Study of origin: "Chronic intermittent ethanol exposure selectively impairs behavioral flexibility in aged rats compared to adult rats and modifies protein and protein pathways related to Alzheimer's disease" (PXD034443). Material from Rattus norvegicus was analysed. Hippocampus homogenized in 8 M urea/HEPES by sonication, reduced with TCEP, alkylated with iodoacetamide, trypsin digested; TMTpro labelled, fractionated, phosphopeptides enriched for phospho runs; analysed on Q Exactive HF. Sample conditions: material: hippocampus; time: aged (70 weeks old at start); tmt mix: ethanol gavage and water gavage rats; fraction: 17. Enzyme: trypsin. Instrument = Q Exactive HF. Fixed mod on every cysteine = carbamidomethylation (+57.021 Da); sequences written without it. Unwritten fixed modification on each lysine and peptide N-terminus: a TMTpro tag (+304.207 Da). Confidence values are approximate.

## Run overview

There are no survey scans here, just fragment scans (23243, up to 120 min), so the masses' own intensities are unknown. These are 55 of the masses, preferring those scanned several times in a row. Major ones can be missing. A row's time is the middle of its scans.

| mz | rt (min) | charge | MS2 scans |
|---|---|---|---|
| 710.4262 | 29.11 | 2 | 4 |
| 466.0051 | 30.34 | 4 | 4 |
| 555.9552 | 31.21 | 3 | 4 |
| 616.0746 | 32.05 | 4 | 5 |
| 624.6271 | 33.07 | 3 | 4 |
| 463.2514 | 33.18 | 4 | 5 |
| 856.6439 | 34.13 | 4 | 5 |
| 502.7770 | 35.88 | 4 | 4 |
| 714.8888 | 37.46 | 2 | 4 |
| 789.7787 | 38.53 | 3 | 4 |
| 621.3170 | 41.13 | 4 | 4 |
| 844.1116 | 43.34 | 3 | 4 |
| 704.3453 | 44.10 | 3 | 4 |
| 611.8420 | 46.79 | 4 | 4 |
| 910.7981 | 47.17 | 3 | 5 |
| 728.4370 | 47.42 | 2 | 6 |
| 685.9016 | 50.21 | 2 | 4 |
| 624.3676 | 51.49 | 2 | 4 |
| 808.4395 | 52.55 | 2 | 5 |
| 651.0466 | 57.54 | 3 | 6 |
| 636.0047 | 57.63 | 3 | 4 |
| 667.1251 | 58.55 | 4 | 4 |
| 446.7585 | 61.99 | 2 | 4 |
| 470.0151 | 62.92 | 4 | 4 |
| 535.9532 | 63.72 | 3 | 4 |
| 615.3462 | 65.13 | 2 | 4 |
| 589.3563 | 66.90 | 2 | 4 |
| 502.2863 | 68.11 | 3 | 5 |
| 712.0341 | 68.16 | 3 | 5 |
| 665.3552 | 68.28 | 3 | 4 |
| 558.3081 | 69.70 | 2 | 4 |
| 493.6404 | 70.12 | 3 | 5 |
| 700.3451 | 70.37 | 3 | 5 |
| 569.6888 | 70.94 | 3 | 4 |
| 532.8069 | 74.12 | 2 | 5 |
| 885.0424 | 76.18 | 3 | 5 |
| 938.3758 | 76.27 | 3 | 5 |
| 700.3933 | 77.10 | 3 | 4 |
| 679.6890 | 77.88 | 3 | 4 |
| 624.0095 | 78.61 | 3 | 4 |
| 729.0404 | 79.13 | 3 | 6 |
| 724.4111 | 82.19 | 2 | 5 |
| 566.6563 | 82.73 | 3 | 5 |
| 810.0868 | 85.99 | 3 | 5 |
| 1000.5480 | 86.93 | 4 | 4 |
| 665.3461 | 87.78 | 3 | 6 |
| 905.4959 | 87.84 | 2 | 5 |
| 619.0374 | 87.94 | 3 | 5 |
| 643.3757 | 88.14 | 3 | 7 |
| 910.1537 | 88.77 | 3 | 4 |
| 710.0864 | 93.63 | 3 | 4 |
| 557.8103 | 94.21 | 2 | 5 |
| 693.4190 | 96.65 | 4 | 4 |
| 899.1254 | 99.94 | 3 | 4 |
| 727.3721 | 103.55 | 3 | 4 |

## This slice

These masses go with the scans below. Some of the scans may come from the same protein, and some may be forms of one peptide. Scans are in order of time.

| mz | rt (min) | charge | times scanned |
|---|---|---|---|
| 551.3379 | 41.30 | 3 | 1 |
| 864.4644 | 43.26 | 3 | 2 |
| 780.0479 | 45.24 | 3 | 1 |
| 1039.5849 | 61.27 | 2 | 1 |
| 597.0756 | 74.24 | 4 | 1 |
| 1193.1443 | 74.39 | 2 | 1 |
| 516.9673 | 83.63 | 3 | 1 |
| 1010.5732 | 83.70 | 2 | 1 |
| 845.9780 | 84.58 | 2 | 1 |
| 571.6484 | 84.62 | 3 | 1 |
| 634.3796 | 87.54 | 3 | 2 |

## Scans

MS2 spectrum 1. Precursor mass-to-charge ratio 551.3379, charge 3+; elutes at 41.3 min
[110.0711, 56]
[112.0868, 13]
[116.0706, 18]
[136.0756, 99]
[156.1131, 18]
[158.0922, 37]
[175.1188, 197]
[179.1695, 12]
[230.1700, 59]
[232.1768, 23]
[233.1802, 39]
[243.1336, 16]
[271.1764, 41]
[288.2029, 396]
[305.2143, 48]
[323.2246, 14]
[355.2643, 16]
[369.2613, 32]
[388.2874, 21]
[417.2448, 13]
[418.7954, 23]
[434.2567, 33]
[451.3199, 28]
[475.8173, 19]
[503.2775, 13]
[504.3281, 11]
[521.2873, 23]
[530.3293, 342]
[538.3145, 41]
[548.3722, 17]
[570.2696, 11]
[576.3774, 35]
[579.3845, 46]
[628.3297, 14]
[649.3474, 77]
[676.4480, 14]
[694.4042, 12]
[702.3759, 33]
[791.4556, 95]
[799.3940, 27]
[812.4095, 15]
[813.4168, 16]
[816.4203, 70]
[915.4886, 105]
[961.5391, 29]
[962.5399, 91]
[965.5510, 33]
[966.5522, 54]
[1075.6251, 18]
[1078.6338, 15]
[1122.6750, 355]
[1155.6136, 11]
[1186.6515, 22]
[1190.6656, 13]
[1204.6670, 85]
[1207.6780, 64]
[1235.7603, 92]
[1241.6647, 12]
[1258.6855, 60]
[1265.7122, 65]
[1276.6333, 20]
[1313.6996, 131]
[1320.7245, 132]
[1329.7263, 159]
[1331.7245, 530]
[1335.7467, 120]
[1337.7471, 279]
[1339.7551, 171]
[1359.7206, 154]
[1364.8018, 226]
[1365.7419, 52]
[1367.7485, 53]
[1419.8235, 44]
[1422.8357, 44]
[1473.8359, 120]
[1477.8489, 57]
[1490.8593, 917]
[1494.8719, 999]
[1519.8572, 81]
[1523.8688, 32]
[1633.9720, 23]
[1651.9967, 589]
Matched peaks: 1651.9967 parent | 288.2029 y2 | 1122.6750 b5 | 530.3293 y4 | 1364.8018 b7 | 175.1188 y1 | 915.4886 y8 | 1235.7603 b6 | 816.4203 y7 | 305.2143 whole tag | 271.1764 y2-NH3 | 158.0922 y1-NH3 | 702.3759 y6 | 369.2613 b1²⁺ | 799.3940 y7-NH3 | 418.7954 b2²⁺ | 475.8173 b3²⁺ | 628.3297 y5-NH3 | 417.2448 y3 | 112.0868 immonium R-NH3 | 504.3281 b4²⁺
Assignment: KVNGDIEIR (confident, 99%)
Source protein: Synapsin-3 (Syn3, O70441)

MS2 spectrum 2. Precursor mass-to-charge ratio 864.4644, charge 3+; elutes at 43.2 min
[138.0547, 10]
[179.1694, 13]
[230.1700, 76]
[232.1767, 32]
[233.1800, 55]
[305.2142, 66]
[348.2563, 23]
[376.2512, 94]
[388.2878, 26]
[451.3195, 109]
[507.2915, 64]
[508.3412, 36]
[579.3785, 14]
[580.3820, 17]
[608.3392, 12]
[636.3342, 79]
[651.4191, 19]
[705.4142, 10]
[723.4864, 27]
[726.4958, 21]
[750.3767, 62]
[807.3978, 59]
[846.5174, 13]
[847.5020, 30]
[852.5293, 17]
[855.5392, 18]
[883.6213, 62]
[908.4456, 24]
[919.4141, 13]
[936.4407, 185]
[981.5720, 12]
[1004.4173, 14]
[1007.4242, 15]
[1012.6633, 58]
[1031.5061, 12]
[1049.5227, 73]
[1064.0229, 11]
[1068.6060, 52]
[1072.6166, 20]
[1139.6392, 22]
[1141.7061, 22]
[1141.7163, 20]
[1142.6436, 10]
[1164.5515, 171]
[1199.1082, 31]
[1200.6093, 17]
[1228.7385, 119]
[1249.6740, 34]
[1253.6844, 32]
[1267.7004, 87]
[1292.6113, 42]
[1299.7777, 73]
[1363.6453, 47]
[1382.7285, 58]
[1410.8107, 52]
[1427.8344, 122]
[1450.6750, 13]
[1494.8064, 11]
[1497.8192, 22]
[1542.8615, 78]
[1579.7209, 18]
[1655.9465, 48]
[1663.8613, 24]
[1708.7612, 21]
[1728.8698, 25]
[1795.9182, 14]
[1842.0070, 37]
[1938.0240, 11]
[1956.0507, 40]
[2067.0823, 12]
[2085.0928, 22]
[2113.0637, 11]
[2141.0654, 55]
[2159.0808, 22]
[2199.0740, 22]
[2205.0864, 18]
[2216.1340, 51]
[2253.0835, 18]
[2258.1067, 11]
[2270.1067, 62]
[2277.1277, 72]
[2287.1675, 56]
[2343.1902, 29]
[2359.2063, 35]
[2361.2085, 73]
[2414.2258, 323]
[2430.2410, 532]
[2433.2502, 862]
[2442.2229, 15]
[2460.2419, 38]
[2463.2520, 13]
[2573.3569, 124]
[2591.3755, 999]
Matched peaks: 2591.3755 parent | 936.4407 b6 | 1164.5515 b8 | 1427.8344 y7 | 1228.7385 y5 | 451.3195 y1 | 376.2512 b1 | 636.3342 b3 | 1542.8615 y8 | 1049.5227 b7 | 1299.7777 y6 | 305.2142 whole tag | 507.2915 b2 | 883.6213 y2 | 750.3767 b4 | 807.3978 b5 | 1012.6633 y3 | 2141.0654 b14 | 1410.8107 y7-NH3 | 2216.1340 y14 | 1655.9465 y9 | 1363.6453 b10 | 1292.6113 b9 | 1956.0507 y12 | 1842.0070 y11 | 908.4456 a6 | 348.2563 a1 | 2085.0928 y13 | 1141.7061 y4 | 1708.7612 b13 | 1579.7209 b12 | 1450.6750 b11 | 919.4141 b6-NH3 | 608.3392 a3 | 2067.0823 y13-H2O | 1031.5061 b7-H2O | 2113.0637 a14 | 1938.0240 y12-H2O | 705.4142 y7-H2O²⁺
Assignment: AMENGEIDQASEEKK (confident, 99%)
Source protein: Oxysterol-binding protein-related protein 1 (Osbpl1a, Q8K4M9)

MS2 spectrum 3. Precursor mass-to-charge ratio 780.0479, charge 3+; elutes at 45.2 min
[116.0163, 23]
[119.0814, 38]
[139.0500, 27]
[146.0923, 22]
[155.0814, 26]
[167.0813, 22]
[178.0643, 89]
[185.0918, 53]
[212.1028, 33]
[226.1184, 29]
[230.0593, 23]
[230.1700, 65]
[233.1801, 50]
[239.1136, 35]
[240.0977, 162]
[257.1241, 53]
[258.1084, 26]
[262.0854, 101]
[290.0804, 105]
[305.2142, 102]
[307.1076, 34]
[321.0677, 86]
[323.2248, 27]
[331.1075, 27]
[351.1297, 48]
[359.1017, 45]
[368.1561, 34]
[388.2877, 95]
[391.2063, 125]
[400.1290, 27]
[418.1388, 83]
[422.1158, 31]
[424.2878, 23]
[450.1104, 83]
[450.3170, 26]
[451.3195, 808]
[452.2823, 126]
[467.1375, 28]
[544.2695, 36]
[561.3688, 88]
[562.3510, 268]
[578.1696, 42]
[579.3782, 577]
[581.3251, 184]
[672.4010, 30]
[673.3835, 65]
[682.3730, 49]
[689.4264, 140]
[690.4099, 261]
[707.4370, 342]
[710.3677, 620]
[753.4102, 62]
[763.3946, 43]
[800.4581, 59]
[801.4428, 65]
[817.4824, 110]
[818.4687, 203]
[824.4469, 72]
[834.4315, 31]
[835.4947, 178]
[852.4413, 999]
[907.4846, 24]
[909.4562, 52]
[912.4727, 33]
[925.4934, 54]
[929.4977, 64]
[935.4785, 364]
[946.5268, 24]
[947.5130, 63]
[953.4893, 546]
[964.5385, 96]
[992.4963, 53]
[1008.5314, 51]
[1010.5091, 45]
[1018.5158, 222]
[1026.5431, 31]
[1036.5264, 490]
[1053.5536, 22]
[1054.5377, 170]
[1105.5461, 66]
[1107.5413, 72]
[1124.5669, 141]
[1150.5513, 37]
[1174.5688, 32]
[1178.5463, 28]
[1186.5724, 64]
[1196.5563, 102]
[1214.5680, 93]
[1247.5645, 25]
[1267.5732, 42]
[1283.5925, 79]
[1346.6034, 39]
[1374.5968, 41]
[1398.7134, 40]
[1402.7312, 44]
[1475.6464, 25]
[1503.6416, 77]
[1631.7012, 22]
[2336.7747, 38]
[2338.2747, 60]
Matched peaks: 852.4413 b5 | 451.3195 y1 | 710.3677 b3 | 579.3782 y2 | 953.4893 b6 | 1036.5264 b7-H2O | 935.4785 b6-H2O | 707.4370 y3 | 562.3510 y2-NH3 | 690.4099 y3-NH3 | 818.4687 y4-NH3 | 581.3251 b2 | 835.4947 y4 | 1054.5377 b7 | 240.0977 int. EQ-H2O | 1124.5669 y6 | 689.4264 y3-H2O | 452.2823 b1 | 817.4824 y4-H2O | 290.0804 int. CE | 305.2142 whole tag | 1196.5563 b8-H2O | 262.0854 int. TC | 964.5385 y5 | 1214.5680 b8 | 561.3688 y2-H2O | 321.0677 int. CC | 418.1388 int. CEQ | 450.1104 int. CCE | 1503.6416 b10 | 824.4469 a5 | 1107.5413 y6-NH3 | 1186.5724 a8 | 947.5130 y5-NH3 | 925.4934 a6 | 257.1241 int. QQ | 682.3730 a3 | 763.3946 b4-H2O | 1267.5732 y7-NH3 | 578.1696 int. CCEQ | 1374.5968 b9 | 1346.6034 a9 | 422.1158 int. TCC | 834.4315 b5-H2O | 1026.5431 a7 | 400.1290 int. CEQ-H2O | 258.1084 int. EQ | 1475.6464 a10 | 946.5268 y5-H2O | 424.2878 a1 | 1631.7012 b11
Assignment: FEEAATTCCEQQQK (confident, 99%)
Source protein: Afamin (Afm, P36953)

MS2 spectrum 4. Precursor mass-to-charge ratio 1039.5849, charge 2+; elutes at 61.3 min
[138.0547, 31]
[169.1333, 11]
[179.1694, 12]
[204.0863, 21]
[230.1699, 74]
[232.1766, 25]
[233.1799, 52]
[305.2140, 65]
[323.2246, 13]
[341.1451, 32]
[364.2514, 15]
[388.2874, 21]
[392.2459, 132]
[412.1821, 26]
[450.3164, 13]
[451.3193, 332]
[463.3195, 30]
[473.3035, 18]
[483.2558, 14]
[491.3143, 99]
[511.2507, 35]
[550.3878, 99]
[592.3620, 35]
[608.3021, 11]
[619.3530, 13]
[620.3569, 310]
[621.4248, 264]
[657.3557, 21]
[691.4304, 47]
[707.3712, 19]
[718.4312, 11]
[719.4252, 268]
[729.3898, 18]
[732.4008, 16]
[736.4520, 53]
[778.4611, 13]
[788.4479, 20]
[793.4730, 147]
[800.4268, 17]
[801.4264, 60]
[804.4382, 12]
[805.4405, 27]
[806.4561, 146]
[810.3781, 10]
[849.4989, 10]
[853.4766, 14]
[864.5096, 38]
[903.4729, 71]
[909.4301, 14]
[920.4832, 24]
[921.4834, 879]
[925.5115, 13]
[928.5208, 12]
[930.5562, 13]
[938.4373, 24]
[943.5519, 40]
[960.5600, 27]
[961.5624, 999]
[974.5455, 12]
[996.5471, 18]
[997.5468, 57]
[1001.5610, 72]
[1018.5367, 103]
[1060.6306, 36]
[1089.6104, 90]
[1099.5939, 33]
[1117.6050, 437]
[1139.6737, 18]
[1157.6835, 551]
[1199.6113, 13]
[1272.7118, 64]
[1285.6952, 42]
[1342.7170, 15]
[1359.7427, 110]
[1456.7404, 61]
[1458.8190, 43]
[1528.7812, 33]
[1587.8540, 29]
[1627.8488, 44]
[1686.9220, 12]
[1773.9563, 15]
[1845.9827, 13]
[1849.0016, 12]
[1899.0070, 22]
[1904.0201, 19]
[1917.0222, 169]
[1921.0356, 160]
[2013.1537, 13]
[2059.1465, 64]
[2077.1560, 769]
Matched peaks: 961.5624 y7 | 921.4834 b6 | 1157.6835 y9 | 1117.6050 b8 | 451.3193 y1 | 620.3569 b3 | 719.4252 b4 | 621.4248 y3 | 793.4730 y5 | 806.4561 b5 | 392.2459 b1 | 1359.7427 y11 | 1018.5367 b7 | 491.3143 b2 | 550.3878 y2 | 1089.6104 a8 | 903.4729 b6-H2O | 305.2140 whole tag | 1272.7118 y10 | 736.4520 y4 | 691.4304 a4 | 1627.8488 b14 | 1458.8190 y12 | 1285.6952 b10 | 943.5519 y7-H2O | 864.5096 y6 | 1060.6306 y8 | 592.3620 a3 | 511.2507 int. PAGDAV | 1099.5939 b8-H2O | 1528.7812 b13 | 341.1451 int. PAGD | 463.3195 a2 | 1587.8540 y13 | 412.1821 int. PAGDA | 788.4479 b5-H2O | 1139.6737 y9-H2O | 473.3035 b2-H2O | 364.2514 a1 | 1342.7170 b11 | 778.4611 a5 | 1686.9220 y14
Assignment: SVEVSDPVPAGDAVK (confident, 99%)
Source protein: Protein-glutamine gamma-glutamyltransferase 2 (Tgm2, Q9WVJ6)

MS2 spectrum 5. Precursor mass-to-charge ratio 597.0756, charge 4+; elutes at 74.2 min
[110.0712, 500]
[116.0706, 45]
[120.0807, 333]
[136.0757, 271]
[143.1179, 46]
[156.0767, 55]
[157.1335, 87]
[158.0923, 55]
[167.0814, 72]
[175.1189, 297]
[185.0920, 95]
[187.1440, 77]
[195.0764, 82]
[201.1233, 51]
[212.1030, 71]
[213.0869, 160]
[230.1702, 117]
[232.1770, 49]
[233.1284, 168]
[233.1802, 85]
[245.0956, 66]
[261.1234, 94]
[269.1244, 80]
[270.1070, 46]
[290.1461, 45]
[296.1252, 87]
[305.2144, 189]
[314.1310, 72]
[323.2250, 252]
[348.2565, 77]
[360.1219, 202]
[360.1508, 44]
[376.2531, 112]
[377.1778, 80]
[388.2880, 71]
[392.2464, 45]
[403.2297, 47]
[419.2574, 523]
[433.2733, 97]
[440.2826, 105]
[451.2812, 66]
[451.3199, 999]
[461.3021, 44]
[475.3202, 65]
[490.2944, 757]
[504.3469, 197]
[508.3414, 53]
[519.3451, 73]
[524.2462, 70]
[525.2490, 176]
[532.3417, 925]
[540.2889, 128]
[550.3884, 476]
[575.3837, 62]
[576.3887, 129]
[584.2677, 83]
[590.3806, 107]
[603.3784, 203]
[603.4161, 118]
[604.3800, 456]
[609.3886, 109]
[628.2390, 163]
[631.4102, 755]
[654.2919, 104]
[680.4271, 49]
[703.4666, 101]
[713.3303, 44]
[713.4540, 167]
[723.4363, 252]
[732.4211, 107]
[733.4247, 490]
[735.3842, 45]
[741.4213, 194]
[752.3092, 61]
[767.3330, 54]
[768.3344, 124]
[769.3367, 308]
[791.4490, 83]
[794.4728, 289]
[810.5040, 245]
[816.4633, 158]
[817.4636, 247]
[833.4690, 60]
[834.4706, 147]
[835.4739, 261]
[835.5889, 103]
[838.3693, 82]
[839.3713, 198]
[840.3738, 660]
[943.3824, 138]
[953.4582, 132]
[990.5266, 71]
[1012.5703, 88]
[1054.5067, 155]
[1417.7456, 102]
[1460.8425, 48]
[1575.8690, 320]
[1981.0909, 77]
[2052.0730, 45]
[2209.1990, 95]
Matched peaks: 451.3199 y1 | 120.0807 immonium F | 794.4728 b5 | 723.4363 b4 | 305.2144 whole tag | 609.3886 y3 | 519.3451 b2 | 680.4271 y4
Assignment: LTFGAVTGPDPSEEAGTK (probable, 90%)
Source protein: Protein-glutamine gamma-glutamyltransferase 2 (Tgm2, Q9WVJ6)

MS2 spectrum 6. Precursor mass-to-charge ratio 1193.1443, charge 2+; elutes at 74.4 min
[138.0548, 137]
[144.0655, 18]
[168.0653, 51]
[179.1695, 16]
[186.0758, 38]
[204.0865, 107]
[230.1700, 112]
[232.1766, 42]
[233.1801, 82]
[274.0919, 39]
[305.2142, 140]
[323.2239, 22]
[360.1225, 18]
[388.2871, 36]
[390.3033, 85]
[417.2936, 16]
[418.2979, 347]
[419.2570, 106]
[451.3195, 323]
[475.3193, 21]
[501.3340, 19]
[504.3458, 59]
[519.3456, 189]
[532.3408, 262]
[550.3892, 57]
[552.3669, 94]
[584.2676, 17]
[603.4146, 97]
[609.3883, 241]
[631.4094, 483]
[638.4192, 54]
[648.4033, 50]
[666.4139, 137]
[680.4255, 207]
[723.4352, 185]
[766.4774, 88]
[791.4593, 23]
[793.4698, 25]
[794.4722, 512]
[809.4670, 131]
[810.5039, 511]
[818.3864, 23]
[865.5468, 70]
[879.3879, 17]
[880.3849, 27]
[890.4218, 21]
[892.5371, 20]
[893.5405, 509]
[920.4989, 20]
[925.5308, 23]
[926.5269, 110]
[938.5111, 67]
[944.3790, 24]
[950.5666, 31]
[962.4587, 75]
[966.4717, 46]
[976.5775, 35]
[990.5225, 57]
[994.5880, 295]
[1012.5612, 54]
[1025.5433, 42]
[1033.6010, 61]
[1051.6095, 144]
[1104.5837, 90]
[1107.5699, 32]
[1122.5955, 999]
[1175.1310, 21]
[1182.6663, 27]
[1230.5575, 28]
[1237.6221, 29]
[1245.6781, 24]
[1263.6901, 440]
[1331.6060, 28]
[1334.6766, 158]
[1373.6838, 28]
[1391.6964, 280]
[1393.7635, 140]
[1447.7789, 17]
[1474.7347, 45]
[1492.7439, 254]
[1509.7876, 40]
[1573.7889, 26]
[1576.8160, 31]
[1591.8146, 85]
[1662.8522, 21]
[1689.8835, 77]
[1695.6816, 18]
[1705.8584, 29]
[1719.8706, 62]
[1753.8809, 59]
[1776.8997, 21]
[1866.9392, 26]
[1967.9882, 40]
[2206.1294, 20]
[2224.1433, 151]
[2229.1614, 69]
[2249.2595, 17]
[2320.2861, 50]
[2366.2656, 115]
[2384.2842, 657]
The same neutral mass as scan 5, at another charge and at about the same time. The peaks in common include that scan's b2, b4, b5, y1, y3 and y4.
Matched peaks: 1122.5955 y8 | 794.4722 b5 | 893.5405 b6 | 1263.6901 b10 | 418.2979 b1 | 451.3195 y1 | 994.5880 b7 | 1391.6964 y11 | 1492.7439 y12 | 609.3883 y3 | 680.4255 y4 | 519.3456 b2 | 723.4352 b4 | 1334.6766 y10 | 1051.6095 b8 | 305.2142 whole tag | 666.4139 b3 | 809.4670 y5 | 552.3669 y2 | 1104.5837 y8-H2O | 766.4774 a5 | 1591.8146 y13 | 390.3033 a1 | 865.5468 a6 | 938.5111 y6 | 1719.8706 y15 | 1033.6010 b8-H2O | 638.4192 a3 | 648.4033 b3-H2O | 1474.7347 y12-H2O | 1025.5433 y7 | 1967.9882 y17 | 976.5775 b7-H2O | 1576.8160 b13 | 1705.8584 b14 | 1237.6221 y9 | 1373.6838 y11-H2O | 1866.9392 y16 | 1573.7889 y13-H2O | 1245.6781 b10-H2O | 791.4593 y5-H2O | 1776.8997 b15 | 1662.8522 y14 | 920.4989 y6-H2O | 501.3340 b2-H2O | 1447.7789 b12
Assignment: LTFGAVTGPDPSEEAGTK (confident, 99%)
Source protein: Protein-glutamine gamma-glutamyltransferase 2 (Tgm2, Q9WVJ6)

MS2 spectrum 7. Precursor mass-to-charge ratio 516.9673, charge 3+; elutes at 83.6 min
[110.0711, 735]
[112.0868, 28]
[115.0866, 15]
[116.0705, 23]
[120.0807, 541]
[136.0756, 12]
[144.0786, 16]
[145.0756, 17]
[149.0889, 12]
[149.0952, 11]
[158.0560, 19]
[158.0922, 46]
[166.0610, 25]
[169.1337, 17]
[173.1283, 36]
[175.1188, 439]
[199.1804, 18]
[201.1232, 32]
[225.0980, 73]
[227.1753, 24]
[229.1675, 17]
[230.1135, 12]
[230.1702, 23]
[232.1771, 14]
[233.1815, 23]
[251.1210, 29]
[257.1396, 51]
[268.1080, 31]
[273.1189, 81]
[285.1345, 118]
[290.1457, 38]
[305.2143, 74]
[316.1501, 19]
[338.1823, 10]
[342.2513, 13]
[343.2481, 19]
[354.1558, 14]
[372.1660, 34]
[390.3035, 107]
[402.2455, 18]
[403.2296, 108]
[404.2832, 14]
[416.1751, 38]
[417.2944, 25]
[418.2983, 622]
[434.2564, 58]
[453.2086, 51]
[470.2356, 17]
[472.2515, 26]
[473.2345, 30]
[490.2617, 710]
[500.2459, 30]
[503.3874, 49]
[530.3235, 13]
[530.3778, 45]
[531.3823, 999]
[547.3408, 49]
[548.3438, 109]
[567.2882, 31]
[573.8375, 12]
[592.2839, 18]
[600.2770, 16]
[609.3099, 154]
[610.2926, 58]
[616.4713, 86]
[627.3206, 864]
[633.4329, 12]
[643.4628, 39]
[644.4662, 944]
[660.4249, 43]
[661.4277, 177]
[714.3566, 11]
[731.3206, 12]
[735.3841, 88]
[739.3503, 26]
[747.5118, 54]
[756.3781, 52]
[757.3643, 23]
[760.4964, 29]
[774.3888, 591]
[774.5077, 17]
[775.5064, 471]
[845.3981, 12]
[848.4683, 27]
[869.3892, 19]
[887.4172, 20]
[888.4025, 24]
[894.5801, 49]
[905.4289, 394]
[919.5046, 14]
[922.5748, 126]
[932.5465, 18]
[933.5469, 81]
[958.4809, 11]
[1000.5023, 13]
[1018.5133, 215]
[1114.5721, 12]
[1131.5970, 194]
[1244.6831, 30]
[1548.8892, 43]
Matched peaks: 531.3823 b2 | 644.4662 b3 | 627.3206 y5 | 110.0711 immonium H | 490.2617 y4 | 418.2983 b1 | 774.3888 y6 | 120.0807 immonium F | 775.5064 b4 | 175.1188 y1 | 905.4289 y7 | 1018.5133 y8 | 1131.5970 y9 | 609.3099 y5-H2O | 922.5748 b5 | 285.1345 int. FH | 403.2296 y3 | 390.3035 a1 | 616.4713 a3 | 273.1189 y2-NH3 | 305.2143 whole tag | 225.0980 int. HS | 610.2926 y5-NH3 | 747.5118 a4 | 756.3781 y6-H2O | 453.2086 int. HSLD | 257.1396 int. FH-CO | 894.5801 a5 | 503.3874 a2 | 158.0922 y1-NH3 | 1548.8892 parent | 290.1457 y2 | 416.1751 int. MFH | 173.1283 int. SL-CO | 372.1660 int. FHS | 201.1232 int. SL | 473.2345 y4-NH3 | 112.0868 immonium R-NH3 | 472.2515 y4-H2O | 227.1753 int. LL | 888.4025 y7-NH3 | 757.3643 y6-NH3 | 887.4172 y7-H2O | 316.1501 int. SLD | 199.1804 int. LL-CO | 354.1558 int. FHS-H2O | 530.3235 b6²⁺ | 1000.5023 y8-H2O | 573.8375 b7²⁺ | 1114.5721 y9-NH3 | 338.1823 int. HSL
Assignment: LLLMFHSLDR (confident, 99%)
Source protein: Mitochondrial adenyl nucleotide antiporter SLC25A23 (Slc25a23, M0R4V4)

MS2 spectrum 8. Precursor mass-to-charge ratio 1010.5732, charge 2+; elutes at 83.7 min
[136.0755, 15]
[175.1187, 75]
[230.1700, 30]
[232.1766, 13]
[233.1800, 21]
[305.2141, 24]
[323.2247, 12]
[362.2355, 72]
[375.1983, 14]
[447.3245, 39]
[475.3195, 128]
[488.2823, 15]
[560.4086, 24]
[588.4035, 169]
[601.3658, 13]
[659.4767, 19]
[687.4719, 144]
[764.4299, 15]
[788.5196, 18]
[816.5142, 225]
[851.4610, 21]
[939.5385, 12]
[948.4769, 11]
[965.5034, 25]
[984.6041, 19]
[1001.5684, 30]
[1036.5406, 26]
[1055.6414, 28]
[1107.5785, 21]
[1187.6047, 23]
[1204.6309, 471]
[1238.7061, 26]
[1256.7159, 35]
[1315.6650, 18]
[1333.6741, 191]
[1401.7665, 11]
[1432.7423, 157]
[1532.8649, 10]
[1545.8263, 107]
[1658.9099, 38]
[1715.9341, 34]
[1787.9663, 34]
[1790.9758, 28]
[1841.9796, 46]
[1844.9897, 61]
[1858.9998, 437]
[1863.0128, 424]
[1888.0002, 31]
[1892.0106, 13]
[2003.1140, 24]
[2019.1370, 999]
Matched peaks: 1204.6309 y11 | 816.5142 b5 | 1333.6741 y12 | 588.4035 b3 | 1432.7423 y13 | 687.4719 b4 | 475.3195 b2 | 1545.8263 y14 | 175.1187 y1 | 362.2355 b1 | 447.3245 a2 | 1658.9099 y15 | 1256.7159 b10 | 1001.5684 parent-H2O²⁺ | 1055.6414 b8 | 1036.5406 y9 | 1238.7061 b10-H2O | 965.5034 y8 | 560.4086 a3 | 305.2141 whole tag | 1187.6047 y11-NH3 | 1107.5785 y10 | 851.4610 y7 | 984.6041 b7 | 659.4767 a4 | 788.5196 a5 | 1315.6650 y12-H2O | 488.2823 y4 | 764.4299 y6 | 136.0755 immonium Y | 375.1983 y3 | 601.3658 y5 | 948.4769 y8-NH3 | 1401.7665 b11-H2O | 1532.8649 b12
Assignment: GLLVEPAANSYLLAER (confident, 99%)
Source protein: Protein-glutamine gamma-glutamyltransferase 2 (Tgm2, Q9WVJ6)

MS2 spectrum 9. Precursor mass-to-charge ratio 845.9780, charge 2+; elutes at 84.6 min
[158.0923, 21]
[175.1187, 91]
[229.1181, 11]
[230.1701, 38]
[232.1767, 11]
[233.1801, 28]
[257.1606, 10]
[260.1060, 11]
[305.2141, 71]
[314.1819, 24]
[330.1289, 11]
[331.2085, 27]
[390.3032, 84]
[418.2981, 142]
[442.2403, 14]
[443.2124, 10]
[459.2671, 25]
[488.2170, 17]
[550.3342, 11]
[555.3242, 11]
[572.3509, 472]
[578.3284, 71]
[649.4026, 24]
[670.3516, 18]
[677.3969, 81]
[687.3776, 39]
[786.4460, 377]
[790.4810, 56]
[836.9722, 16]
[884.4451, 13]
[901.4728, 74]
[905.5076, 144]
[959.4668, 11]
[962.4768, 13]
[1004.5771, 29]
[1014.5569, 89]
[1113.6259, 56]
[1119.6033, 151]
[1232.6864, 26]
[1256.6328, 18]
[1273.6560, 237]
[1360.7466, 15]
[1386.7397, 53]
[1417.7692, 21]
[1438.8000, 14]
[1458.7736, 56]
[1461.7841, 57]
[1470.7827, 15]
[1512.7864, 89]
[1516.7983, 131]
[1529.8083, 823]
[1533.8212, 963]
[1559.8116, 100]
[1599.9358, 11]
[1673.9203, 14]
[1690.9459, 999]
Matched peaks: 1690.9459 parent | 572.3509 y5 | 786.4460 y7 | 1273.6560 y11 | 1119.6033 b7 | 905.5076 b5 | 418.2981 b1 | 175.1187 y1 | 1014.5569 y9 | 390.3032 a1 | 677.3969 b3 | 901.4728 y8 | 305.2141 whole tag | 578.3284 b2 | 790.4810 b4 | 1113.6259 y10 | 687.3776 y6 | 1004.5771 b6 | 331.2085 y3 | 1232.6864 b8 | 459.2671 y4 | 649.4026 a3 | 314.1819 y3-NH3 | 158.0923 y1-NH3 | 1417.7692 b10 | 670.3516 y6-NH3 | 1256.6328 y11-NH3 | 488.2170 int. CVLD | 836.9722 parent-H2O²⁺ | 1360.7466 b9 | 442.2403 y4-NH3 | 884.4451 y8-NH3 | 550.3342 a2 | 555.3242 y5-NH3 | 330.1289 int. DVD | 260.1060 int. CV | 229.1181 int. LD | 443.2124 int. LDVD | 257.1606 y2-NH3
Assignment: ICVLDVDLQGVR (confident, 99%)
Source protein: Guanylate kinase (Guk1, A6HEY0)

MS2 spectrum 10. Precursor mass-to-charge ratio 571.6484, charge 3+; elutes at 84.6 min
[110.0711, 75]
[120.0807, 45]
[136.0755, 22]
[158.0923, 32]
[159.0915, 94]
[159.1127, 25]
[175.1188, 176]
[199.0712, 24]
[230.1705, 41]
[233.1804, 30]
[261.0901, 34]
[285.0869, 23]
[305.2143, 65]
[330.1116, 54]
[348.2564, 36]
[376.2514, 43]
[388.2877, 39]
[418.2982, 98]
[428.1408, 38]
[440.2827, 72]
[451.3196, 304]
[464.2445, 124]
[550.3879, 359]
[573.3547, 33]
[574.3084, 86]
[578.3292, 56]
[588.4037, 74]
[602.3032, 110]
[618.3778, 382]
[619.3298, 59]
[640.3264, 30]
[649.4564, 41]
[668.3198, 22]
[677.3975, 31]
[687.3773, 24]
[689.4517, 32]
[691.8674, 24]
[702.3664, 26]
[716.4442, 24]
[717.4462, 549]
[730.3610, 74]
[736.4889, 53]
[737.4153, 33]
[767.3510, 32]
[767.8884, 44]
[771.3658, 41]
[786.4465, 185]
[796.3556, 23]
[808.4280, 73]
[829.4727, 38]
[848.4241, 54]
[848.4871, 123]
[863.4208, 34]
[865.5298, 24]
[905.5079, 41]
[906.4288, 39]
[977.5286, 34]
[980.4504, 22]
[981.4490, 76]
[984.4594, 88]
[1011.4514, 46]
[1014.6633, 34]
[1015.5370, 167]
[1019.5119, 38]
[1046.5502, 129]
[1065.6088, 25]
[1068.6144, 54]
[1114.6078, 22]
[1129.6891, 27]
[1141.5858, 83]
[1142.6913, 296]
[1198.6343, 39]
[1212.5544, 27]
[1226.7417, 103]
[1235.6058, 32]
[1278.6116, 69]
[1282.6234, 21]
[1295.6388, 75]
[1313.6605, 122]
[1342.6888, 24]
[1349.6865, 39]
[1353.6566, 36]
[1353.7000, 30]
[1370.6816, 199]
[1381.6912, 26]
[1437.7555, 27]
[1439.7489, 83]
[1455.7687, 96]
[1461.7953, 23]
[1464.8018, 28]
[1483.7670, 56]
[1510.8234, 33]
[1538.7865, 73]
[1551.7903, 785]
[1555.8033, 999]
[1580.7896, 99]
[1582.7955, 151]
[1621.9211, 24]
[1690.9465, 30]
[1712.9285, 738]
Matched peaks: 1712.9285 parent | 786.4465 y7 | 175.1188 y1 | 418.2982 b1 | 1439.7489 b10 | 1141.5858 b7 | 1295.6388 y11 | 1278.6116 y11-NH3 | 305.2143 whole tag | 578.3292 b2 | 906.4288 y8-NH3 | 1019.5119 y9-NH3 | 158.0923 y1-NH3 | 677.3975 b3 | 687.3773 y6
Assignment: ICVLDVDLQGVR and a sodium ion in place of a proton (+21.982 Da), position not fixed by the fragments (possible, 40%)
Source protein: Guanylate kinase (Guk1, A6HEY0), if the peptide is right

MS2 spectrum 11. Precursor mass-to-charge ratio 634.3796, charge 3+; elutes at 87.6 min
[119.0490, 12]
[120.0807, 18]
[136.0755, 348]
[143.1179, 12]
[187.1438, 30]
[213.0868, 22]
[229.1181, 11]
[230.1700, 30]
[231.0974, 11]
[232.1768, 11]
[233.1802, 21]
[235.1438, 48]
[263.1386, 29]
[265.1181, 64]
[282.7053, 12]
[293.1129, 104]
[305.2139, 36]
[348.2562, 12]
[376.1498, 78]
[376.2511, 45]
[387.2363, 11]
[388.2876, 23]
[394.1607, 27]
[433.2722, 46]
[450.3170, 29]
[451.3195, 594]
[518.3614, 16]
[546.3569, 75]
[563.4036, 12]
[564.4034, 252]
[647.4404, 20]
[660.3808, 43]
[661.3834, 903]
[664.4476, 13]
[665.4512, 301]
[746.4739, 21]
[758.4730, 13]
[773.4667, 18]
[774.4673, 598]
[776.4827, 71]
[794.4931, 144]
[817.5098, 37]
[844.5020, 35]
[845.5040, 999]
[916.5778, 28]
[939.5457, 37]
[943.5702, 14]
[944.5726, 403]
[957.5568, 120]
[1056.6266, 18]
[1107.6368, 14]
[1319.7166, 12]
Matched peaks: 845.5040 b6 | 661.3834 b4 | 774.4673 b5 | 451.3195 y1 | 944.5726 b7 | 136.0755 immonium Y | 665.4512 y3 | 564.4034 y2 | 794.4931 y4 | 957.5568 y5 | 293.1129 int. YE | 376.1498 int. YET-H2O | 546.3569 b3 | 776.4827 y4-H2O | 265.1181 int. YE-CO | 235.1438 int. VY-CO | 433.2722 b2 | 376.2511 b1 | 939.5457 y5-H2O | 817.5098 a6 | 305.2139 whole tag | 263.1386 int. VY | 916.5778 a7 | 394.1607 int. YET | 213.0868 int. ET-H2O | 746.4739 a5 | 647.4404 y3-H2O | 1056.6266 y6 | 518.3614 a3 | 1107.6368 b8 | 1319.7166 b10-H2O | 348.2562 a1 | 282.7053 y2²⁺ | 231.0974 int. ET | 229.1181 int. ID
Assignment: AGIDLAVYETLK (confident, 99%)
Source protein: Mitochondrial adenyl nucleotide antiporter SLC25A23 (Slc25a23, M0R4V4)

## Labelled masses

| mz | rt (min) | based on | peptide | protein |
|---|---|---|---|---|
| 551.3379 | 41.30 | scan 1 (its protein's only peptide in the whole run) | KVNGDIEIR | Syn3 (rests on one peptide) |
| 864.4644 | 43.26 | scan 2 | AMENGEIDQASEEKK | Osbpl1a |
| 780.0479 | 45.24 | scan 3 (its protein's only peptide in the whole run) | FEEAATTCCEQQQK | Afm (rests on one peptide) |
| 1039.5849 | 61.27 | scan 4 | SVEVSDPVPAGDAVK | Tgm2 |
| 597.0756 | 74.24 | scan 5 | LTFGAVTGPDPSEEAGTK | Tgm2 |
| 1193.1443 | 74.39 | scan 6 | LTFGAVTGPDPSEEAGTK | Tgm2 |
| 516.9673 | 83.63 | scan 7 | LLLMFHSLDR | Slc25a23 |
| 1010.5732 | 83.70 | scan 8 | GLLVEPAANSYLLAER | Tgm2 |
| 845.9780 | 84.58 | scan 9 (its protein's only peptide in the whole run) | ICVLDVDLQGVR | Guk1 (rests on one peptide) |
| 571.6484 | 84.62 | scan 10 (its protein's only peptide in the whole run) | ICVLDVDLQGVR + a sodium ion in place of a proton (+21.982 Da) (site open) (only a guess) | Guk1, if the peptide is right (rests on one peptide) |
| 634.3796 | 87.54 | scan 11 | AGIDLAVYETLK | Slc25a23 |

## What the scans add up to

- Scans 4, 5, 6 and 8: 3 peptides of Protein-glutamine gamma-glutamyltransferase 2 (Tgm2, Q9WVJ6). These scans cover residues 57-74, 564-579 and 634-648 of its 686 residues.
- Scans 7 and 11: 2 peptides of Mitochondrial adenyl nucleotide antiporter SLC25A23 (Slc25a23, M0R4V4). These scans cover residues 81-90 and 348-359 of its 544 residues.